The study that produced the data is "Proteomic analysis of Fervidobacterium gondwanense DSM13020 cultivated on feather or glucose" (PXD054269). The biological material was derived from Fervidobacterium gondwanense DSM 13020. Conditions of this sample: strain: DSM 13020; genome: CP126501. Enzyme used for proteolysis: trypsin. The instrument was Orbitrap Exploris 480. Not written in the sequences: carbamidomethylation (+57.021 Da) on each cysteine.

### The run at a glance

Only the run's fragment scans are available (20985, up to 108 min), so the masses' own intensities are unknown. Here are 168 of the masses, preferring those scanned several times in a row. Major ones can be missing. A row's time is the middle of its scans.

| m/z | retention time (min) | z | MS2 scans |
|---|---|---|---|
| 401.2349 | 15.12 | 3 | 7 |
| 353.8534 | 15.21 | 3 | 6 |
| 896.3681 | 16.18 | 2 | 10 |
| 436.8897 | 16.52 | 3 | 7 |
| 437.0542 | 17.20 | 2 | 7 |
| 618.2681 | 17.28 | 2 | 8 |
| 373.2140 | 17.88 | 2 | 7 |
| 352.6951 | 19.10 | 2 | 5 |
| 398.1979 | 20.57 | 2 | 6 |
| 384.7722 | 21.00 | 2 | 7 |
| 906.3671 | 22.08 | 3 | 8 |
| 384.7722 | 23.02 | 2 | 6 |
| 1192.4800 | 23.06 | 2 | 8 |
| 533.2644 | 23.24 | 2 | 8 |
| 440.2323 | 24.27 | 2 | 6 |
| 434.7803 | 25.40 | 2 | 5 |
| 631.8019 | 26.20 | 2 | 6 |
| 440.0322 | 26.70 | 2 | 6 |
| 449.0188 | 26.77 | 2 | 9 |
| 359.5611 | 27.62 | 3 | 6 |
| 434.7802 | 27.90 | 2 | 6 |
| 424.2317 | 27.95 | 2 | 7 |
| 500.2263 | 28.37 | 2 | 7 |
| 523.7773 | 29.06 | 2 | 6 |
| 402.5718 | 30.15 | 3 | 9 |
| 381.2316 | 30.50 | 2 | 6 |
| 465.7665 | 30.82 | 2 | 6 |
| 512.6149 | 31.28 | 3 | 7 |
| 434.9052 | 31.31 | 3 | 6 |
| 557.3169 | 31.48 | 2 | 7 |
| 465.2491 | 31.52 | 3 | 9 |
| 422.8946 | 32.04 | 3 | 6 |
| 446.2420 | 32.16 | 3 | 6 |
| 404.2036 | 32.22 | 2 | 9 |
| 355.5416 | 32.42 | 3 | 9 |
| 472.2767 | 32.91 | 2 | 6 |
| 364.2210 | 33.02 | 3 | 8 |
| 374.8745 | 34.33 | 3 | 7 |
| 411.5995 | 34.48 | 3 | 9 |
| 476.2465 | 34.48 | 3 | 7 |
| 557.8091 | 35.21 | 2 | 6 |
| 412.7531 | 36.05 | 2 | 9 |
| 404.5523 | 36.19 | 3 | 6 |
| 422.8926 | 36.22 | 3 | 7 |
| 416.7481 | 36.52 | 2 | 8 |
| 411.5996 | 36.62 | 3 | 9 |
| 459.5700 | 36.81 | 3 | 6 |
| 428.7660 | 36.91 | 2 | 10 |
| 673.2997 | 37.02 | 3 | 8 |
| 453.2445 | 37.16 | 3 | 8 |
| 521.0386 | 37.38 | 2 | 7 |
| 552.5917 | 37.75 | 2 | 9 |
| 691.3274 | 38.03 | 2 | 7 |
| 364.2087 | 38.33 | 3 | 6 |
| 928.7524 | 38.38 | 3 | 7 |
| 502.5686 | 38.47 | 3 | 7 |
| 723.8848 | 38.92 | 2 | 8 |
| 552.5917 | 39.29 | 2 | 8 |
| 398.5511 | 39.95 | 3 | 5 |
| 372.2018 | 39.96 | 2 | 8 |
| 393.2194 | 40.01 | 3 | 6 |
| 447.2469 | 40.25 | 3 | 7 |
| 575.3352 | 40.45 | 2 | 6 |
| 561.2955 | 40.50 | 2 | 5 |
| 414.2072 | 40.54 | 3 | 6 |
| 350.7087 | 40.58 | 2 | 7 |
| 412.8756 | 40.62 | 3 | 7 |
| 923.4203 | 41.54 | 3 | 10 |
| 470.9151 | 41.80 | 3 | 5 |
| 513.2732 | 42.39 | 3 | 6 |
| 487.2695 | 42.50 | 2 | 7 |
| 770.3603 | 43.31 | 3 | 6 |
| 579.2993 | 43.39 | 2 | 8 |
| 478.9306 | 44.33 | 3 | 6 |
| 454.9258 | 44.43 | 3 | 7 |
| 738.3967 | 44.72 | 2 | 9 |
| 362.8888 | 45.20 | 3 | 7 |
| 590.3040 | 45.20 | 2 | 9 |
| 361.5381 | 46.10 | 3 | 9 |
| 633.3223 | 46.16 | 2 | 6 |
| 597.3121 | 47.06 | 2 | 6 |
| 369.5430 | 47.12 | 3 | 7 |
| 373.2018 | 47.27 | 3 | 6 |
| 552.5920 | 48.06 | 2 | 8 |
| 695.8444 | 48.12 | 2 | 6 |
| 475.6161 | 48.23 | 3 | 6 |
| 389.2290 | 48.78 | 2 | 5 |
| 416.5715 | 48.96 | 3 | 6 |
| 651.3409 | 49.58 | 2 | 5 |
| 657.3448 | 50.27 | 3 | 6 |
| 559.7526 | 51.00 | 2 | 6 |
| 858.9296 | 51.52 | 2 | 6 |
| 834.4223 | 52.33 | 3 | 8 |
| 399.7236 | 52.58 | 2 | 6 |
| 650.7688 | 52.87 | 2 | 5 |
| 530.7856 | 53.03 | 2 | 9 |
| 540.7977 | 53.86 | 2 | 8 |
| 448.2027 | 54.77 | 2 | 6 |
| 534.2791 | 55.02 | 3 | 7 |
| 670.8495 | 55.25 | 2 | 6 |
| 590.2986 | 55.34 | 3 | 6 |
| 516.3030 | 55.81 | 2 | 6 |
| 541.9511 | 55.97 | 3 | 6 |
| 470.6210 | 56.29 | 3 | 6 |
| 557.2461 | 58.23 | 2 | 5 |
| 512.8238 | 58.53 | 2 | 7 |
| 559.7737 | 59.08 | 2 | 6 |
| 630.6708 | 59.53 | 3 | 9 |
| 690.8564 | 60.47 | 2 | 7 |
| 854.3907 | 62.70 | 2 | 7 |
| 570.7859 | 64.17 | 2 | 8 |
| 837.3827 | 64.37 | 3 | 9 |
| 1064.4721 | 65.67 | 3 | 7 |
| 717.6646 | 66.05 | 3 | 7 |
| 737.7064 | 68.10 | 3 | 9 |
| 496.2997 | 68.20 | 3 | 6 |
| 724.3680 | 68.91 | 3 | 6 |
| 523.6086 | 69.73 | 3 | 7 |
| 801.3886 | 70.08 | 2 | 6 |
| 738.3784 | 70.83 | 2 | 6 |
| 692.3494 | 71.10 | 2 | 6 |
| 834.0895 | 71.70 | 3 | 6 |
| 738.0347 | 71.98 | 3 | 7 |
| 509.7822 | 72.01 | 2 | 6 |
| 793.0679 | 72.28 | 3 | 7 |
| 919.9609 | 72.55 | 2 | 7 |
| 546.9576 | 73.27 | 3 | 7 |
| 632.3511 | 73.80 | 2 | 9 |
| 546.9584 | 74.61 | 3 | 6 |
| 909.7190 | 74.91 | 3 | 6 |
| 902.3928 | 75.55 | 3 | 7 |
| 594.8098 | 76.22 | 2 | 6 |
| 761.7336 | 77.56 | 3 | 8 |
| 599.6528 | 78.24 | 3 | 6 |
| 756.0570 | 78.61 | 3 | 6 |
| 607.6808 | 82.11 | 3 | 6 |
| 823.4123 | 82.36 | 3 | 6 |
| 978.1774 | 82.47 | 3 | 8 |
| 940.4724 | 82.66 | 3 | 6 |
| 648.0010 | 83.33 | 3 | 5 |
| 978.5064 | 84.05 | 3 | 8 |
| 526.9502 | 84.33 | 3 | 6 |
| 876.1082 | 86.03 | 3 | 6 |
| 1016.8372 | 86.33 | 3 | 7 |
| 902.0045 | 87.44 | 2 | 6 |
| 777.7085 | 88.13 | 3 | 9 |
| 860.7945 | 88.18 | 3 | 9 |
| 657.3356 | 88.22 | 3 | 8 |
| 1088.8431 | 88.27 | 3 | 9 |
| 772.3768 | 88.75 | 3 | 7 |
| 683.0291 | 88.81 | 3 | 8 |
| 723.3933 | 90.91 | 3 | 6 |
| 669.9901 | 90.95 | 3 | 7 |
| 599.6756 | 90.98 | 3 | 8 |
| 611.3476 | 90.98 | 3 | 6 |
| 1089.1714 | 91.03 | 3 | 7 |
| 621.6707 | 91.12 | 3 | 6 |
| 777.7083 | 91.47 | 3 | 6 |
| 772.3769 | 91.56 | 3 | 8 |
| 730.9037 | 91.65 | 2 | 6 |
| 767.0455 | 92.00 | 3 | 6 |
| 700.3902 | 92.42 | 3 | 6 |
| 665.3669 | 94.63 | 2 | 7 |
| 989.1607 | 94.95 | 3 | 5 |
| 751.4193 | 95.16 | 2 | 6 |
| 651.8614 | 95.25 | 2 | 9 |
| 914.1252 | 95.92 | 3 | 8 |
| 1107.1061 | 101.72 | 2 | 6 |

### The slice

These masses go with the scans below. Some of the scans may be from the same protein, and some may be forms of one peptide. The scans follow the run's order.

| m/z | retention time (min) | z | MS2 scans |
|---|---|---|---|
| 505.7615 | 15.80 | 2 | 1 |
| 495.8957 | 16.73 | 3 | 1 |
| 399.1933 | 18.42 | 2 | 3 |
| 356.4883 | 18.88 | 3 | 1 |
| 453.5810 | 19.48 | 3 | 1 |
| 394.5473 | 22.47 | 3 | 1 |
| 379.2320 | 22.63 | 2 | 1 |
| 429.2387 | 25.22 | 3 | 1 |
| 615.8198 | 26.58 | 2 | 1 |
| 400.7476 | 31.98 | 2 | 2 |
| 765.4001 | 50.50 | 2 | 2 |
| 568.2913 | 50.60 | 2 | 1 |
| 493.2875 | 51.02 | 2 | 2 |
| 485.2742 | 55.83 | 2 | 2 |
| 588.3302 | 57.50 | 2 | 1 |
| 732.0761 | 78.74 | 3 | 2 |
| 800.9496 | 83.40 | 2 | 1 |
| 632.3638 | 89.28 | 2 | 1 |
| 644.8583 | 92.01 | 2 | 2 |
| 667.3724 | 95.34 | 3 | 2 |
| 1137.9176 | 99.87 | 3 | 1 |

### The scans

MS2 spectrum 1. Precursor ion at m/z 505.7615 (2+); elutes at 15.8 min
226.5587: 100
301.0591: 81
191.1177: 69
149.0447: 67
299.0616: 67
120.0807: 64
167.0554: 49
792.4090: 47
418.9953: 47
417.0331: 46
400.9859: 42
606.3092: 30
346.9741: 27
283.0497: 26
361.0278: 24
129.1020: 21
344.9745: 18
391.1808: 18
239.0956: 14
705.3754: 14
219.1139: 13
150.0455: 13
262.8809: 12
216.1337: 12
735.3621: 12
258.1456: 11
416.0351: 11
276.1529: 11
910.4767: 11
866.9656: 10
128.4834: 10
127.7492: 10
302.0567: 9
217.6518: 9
Ions assigned:
Imm-F	120.0807
y1-18	129.1020
a2	191.1177
b2	219.1139
y2-18	258.1456
y2	276.1529
y3	391.1808
y5	606.3092
y6	705.3754
b7	735.3621
y7	792.4090
Best match: AFSVSKDEK (high)
Source protein: EF-hand domain-containing protein (SAMN02745226_01306, A0A1M7SVZ7)

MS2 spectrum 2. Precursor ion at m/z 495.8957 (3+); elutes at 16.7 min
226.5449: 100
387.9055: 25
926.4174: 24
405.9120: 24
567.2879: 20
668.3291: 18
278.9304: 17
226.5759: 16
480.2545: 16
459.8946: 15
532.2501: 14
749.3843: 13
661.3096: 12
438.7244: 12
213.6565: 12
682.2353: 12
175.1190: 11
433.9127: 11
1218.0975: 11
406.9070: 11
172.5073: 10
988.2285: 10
Ions assigned:
y1	175.1190
y4	480.2545
y9(2+)	532.2501
y5	567.2879
y6	668.3291
y8	926.4174
Best match: LGDHHEETSSAFR (high)
Source protein: EF-hand domain-containing protein (SAMN02745226_01306, A0A1M7SVZ7)

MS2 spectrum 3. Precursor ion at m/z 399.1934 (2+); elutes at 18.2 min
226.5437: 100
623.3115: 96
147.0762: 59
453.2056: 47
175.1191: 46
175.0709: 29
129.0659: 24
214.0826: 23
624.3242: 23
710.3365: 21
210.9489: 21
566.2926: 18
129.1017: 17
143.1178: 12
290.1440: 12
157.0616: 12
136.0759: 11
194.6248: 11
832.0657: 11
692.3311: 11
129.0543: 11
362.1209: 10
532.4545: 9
Ions assigned:
Imm-Y	136.0759
a2	147.0762
b2-18	157.0616
b2	175.0709
y1	175.1191
b3-18	214.0826
y2	290.1440
y3	453.2056
y4	566.2926
y5	623.3115
y6-18	692.3311
y6	710.3365
Best match: SSGLYDR (high)
Source protein: Cellobiose phosphorylase (SAMN02745226_00450, A0A1M7S434)

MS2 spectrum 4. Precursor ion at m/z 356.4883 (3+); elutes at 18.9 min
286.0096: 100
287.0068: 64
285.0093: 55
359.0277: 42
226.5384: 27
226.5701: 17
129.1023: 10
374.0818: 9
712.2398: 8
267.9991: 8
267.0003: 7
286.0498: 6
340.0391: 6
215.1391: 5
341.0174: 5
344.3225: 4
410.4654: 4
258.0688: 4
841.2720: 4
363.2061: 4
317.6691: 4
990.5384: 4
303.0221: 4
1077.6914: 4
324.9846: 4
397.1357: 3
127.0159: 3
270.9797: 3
Ions assigned: none
Best match: unidentified

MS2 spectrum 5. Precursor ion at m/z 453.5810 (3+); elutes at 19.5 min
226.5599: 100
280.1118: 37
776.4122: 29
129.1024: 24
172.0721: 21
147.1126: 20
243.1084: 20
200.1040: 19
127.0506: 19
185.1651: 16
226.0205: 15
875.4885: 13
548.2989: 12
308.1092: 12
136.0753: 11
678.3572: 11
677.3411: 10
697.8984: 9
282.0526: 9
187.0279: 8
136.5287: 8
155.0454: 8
Ions assigned:
y1-18	129.1024
y1	147.1126
b2-17	155.0454
b2	172.0721
b3	243.1084
y5	548.2989
y6	677.3411
y7	776.4122
y8	875.4885
Best match: GNAQIVVEDSAKK (high)
Source protein: EF-hand domain-containing protein (SAMN02745226_01306, A0A1M7SVZ7)

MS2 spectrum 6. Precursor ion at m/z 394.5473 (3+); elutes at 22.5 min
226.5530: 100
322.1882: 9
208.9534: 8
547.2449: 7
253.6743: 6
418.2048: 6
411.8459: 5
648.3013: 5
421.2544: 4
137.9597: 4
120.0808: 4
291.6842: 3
Ions assigned:
b3	322.1882
y3	418.2048
b4	421.2544
y4	547.2449
y5	648.3013
Best match: ALHVITENER (high)
Source protein: Galactokinase (SAMN02745226_01405, A0A1M7SZW2)

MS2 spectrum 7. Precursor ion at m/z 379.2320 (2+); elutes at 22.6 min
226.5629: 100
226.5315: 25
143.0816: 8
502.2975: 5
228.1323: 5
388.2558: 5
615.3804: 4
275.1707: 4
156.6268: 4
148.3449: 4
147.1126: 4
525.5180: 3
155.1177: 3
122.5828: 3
Ions assigned:
b2	143.0816
y1	147.1126
y2	275.1707
y3	388.2558
y4	502.2975
y5	615.3804
Best match: AALNLQK (high)
Source protein: 6-phosphofructokinase (SAMN02745226_01321, A0A1M7SWA5)

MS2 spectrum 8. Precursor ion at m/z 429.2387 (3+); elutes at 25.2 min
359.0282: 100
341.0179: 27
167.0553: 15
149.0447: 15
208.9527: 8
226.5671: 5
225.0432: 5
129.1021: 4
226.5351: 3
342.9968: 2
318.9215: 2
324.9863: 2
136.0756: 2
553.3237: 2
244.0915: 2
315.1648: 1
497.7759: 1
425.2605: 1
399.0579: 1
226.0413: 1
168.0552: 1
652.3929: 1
Ions assigned:
Imm-Y	136.0756
y3	425.2605
y9(2+)	497.7759
y4	553.3237
y5	652.3929
Best match: YKAGDVVQHLR (fairly high)
Source protein: EF-hand domain-containing protein (SAMN02745226_01306, A0A1M7SVZ7)

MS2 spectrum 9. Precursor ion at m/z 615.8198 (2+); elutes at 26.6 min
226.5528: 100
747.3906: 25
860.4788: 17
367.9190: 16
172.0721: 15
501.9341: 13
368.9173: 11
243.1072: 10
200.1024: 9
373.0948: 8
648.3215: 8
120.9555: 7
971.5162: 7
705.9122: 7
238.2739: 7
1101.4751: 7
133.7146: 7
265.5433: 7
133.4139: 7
Compared with scan 5, the neutral mass is about 128.10 Da lighter. Recurring here: that scan's b2 and b3. Shifted by that mass: that scan's y7 to 648.3215 (y6 here), y8 to 747.3906 (y7 here).
Ions assigned:
b2	172.0721
b3	243.1072
y6	648.3215
y7	747.3906
y8	860.4788
Best match: GNAQIVVEDSAK (fairly high)
Source protein: EF-hand domain-containing protein (SAMN02745226_01306, A0A1M7SVZ7)

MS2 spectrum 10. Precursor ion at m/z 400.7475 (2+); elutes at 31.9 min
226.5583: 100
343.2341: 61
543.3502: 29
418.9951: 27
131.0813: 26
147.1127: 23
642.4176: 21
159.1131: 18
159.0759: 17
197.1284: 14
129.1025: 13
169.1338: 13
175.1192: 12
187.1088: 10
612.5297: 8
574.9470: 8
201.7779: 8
Ions assigned:
y1-18	129.1025
a2	131.0813
y1	147.1127
b2	159.0759
int(SV-28)	159.1131
int(PV-28)	169.1338
int(SV)	187.1088
int(PV)	197.1284
y3	343.2341
y5	543.3502
y6	642.4176
Best match: ASVSIPVK (fairly high)
Source protein: EF-hand domain-containing protein (SAMN02745226_01306, A0A1M7SVZ7)

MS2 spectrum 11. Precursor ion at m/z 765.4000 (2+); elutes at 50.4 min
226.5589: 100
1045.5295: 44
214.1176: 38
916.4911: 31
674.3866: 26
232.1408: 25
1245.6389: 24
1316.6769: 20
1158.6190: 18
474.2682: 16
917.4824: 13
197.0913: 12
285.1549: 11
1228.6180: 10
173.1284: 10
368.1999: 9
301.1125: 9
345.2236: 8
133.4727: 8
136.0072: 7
Ions assigned:
b2-17	197.0913
b2	214.1176
y2	232.1408
b3	285.1549
y3	345.2236
y4	474.2682
y6	674.3866
y8	916.4911
y9	1045.5295
y10	1158.6190
y11-17	1228.6180
y11	1245.6389
y12	1316.6769
Best match: VNASLENQSIEIGR (high)
Source protein: Cellobiose phosphorylase (SAMN02745226_00450, A0A1M7S434)

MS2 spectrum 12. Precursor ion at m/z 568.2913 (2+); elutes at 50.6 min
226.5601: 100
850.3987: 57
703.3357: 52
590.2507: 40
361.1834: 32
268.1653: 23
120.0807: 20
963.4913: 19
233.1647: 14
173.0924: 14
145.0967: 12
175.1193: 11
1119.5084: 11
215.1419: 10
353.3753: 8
Ions assigned:
Imm-F	120.0807
a2	145.0967
b2	173.0924
y1	175.1193
b3-18	268.1653
y3	361.1834
y5	590.2507
y6	703.3357
y7	850.3987
y8	963.4913
Best match: ATLFLNDGER (high)
Source protein: Cellobiose phosphorylase (SAMN02745226_00450, A0A1M7S434)

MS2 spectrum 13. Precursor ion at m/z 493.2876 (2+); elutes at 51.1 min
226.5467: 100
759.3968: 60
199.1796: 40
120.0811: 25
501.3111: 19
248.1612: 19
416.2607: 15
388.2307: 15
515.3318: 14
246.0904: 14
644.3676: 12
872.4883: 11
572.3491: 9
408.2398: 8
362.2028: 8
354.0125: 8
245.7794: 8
Ions assigned:
a2	199.1796
y4	416.2607
y5	515.3318
y6	644.3676
y7	759.3968
y8	872.4883
Best match: LLDEVGIAR (high)
Source protein: EF-hand domain-containing protein (SAMN02745226_01306, A0A1M7SVZ7)

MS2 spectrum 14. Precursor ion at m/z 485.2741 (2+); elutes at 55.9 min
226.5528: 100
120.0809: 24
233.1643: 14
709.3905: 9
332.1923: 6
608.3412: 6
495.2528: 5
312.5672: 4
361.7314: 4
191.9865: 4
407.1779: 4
Ions assigned:
Imm-F	120.0809
a2	233.1643
y3	332.1923
y4	495.2528
y5	608.3412
y6	709.3905
Best match: LFTLYNAK (high)
Source protein: EF-hand domain-containing protein (SAMN02745226_01306, A0A1M7SVZ7)

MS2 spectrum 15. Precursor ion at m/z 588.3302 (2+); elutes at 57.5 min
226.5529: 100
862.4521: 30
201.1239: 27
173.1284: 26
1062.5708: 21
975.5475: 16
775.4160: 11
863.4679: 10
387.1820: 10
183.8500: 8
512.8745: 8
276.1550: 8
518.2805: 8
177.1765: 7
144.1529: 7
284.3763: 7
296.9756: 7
Ions assigned:
a2	173.1284
b2	201.1239
y2	276.1550
y3-18	387.1820
y4	518.2805
y7	775.4160
y8	862.4521
y9	975.5475
y10	1062.5708
Best match: ISLSSGLIEEK (high)
Source protein: Cellobiose phosphorylase (SAMN02745226_00450, A0A1M7S434)

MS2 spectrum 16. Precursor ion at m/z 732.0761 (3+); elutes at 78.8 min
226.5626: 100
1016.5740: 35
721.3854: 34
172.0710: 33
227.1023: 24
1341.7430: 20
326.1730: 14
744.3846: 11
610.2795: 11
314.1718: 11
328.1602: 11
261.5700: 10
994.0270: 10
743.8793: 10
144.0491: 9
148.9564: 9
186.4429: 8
Ions assigned:
b2	172.0710
int(AEI)	314.1718
b4	328.1602
b7-17	610.2795
y6	721.3854
y9	1016.5740
y12	1341.7430
Best match: GNVGVAEILPEVPVVPADYKK (fairly high)
Source protein: EF-hand domain-containing protein (SAMN02745226_01306, A0A1M7SVZ7)

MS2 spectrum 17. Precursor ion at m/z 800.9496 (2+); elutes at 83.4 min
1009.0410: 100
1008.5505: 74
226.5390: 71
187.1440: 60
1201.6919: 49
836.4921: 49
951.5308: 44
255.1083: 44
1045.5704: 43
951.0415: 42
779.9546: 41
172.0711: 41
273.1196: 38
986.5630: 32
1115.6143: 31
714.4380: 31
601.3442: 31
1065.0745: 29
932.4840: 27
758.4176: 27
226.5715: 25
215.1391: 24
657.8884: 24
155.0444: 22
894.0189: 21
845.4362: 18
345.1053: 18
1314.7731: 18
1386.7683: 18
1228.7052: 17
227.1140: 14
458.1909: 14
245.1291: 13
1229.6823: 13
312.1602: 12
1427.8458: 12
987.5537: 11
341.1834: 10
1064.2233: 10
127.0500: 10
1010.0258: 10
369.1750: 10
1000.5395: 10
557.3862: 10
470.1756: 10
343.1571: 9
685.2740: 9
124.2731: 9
Ions assigned:
a2	187.1440
b2	215.1391
y5	557.3862
y9	986.5630
y10	1115.6143
y11	1228.7052
y13	1386.7683
Best match: TLSALESDNLLLVGR (medium)
Source protein: Galactokinase (SAMN02745226_01405, A0A1M7SZW2), if the peptide is right

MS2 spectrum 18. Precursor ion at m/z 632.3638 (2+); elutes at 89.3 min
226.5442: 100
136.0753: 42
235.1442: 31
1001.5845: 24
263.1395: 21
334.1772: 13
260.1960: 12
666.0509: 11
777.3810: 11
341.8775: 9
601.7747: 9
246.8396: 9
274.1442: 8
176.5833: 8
Ions assigned:
Imm-Y	136.0753
a2	235.1442
y2	260.1960
b2	263.1395
b3	334.1772
y9	1001.5845
Best match: VYAIDSLLELK (fairly high)
Source protein: Phospholipid-binding protein, PBP family (SAMN02745226_01812, A0A1M7TC50)

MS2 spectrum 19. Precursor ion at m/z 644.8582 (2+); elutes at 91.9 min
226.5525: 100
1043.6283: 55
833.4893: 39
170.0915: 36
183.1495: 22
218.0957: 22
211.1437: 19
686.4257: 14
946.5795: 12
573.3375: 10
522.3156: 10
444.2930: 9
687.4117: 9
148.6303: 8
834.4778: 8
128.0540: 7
Ions assigned:
int(PL-28)	183.1495
int(PL)	211.1437
a2	218.0957
y4	444.2930
y9(2+)	522.3156
y5	573.3375
y6	686.4257
y7	833.4893
y8	946.5795
y9	1043.6283
Best match: NMPLFLEGIVR (high)
Source protein: Cellobiose phosphorylase (SAMN02745226_00450, A0A1M7S434)

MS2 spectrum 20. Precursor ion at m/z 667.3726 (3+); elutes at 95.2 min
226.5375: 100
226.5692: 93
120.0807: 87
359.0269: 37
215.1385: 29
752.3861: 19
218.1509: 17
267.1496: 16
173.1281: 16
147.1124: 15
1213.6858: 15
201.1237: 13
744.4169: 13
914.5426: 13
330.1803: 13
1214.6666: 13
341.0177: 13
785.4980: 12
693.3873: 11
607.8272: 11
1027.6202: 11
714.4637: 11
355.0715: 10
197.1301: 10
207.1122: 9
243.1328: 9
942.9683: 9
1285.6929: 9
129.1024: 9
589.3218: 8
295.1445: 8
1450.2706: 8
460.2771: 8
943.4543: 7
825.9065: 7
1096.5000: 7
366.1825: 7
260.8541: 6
Ions assigned:
a2	215.1385
b2	243.1328
y13(2+)	693.3873
y6	714.4637
y7	785.4980
y8	914.5426
y9	1027.6202
y11	1213.6858
Best match: EISALTTAGELEALANKLR (fairly high)
Source protein: Cellobiose phosphorylase (SAMN02745226_00450, A0A1M7S434)

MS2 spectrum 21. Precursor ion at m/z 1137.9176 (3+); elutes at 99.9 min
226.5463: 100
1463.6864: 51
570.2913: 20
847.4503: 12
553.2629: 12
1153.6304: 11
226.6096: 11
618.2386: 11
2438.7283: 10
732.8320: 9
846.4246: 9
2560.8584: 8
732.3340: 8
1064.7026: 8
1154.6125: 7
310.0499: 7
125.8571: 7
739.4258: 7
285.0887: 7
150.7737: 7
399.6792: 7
Ions assigned:
b6-17	553.2629
b6	570.2913
int(PEDFE)	618.2386
y12(2+)	732.3340
y12(2+) 13C	732.8320
y7	846.4246
y12	1463.6864
Best match: AGNVEVPLVLQMGSLVDLLPEDFEPDWTSLK (low)
Source protein: EF-hand domain-containing protein (SAMN02745226_01306, A0A1M7SVZ7), if the peptide is right

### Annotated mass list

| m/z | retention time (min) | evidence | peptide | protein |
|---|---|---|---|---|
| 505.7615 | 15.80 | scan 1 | AFSVSKDEK | EF-hand domain-containing protein (A0A1M7SVZ7) |
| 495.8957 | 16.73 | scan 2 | LGDHHEETSSAFR | EF-hand domain-containing protein (A0A1M7SVZ7) |
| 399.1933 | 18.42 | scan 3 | SSGLYDR | Cellobiose phosphorylase (A0A1M7S434) |
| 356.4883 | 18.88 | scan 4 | unknown | - |
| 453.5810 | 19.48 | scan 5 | GNAQIVVEDSAKK | EF-hand domain-containing protein (A0A1M7SVZ7) |
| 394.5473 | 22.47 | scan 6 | ALHVITENER | Galactokinase (A0A1M7SZW2) |
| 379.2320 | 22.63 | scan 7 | AALNLQK | 6-phosphofructokinase (A0A1M7SWA5) |
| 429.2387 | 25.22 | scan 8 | YKAGDVVQHLR | EF-hand domain-containing protein (A0A1M7SVZ7) |
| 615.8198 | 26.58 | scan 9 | GNAQIVVEDSAK | EF-hand domain-containing protein (A0A1M7SVZ7) |
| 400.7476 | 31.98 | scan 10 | ASVSIPVK | EF-hand domain-containing protein (A0A1M7SVZ7) |
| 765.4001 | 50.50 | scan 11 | VNASLENQSIEIGR | Cellobiose phosphorylase (A0A1M7S434) |
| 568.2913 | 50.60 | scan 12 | ATLFLNDGER | Cellobiose phosphorylase (A0A1M7S434) |
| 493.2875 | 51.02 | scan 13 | LLDEVGIAR | EF-hand domain-containing protein (A0A1M7SVZ7) |
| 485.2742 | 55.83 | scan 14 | LFTLYNAK | EF-hand domain-containing protein (A0A1M7SVZ7) |
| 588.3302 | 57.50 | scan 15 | ISLSSGLIEEK | Cellobiose phosphorylase (A0A1M7S434) |
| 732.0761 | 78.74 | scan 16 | GNVGVAEILPEVPVVPADYKK | EF-hand domain-containing protein (A0A1M7SVZ7) |
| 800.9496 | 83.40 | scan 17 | TLSALESDNLLLVGR (uncertain) | Galactokinase (A0A1M7SZW2), if the peptide is right |
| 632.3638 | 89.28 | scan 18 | VYAIDSLLELK | Phospholipid-binding protein, PBP family (A0A1M7TC50) |
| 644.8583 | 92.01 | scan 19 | NMPLFLEGIVR | Cellobiose phosphorylase (A0A1M7S434) |
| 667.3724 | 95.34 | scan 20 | EISALTTAGELEALANKLR | Cellobiose phosphorylase (A0A1M7S434) |
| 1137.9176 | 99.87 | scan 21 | AGNVEVPLVLQMGSLVDLLPEDFEPDWTSLK (uncertain) | EF-hand domain-containing protein (A0A1M7SVZ7), if the peptide is right |

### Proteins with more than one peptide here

- Scans 1, 2, 5, 8, 9, 10, 13, 14 and 16: 9 peptides of EF-hand domain-containing protein (SAMN02745226_01306, A0A1M7SVZ7). These scans cover residues 19-26, 90-102, 109-117, 150-158, 173-185, 331-351 and 398-416 of its 439 residues. Scan 21 may belong here too.
- Scans 3, 11, 12, 15, 19 and 20: 6 peptides of Cellobiose phosphorylase (SAMN02745226_00450, A0A1M7S434). These scans cover residues 752-770, 815-825, 845-851, 858-871 and 1030-1050 of its 1069 residues.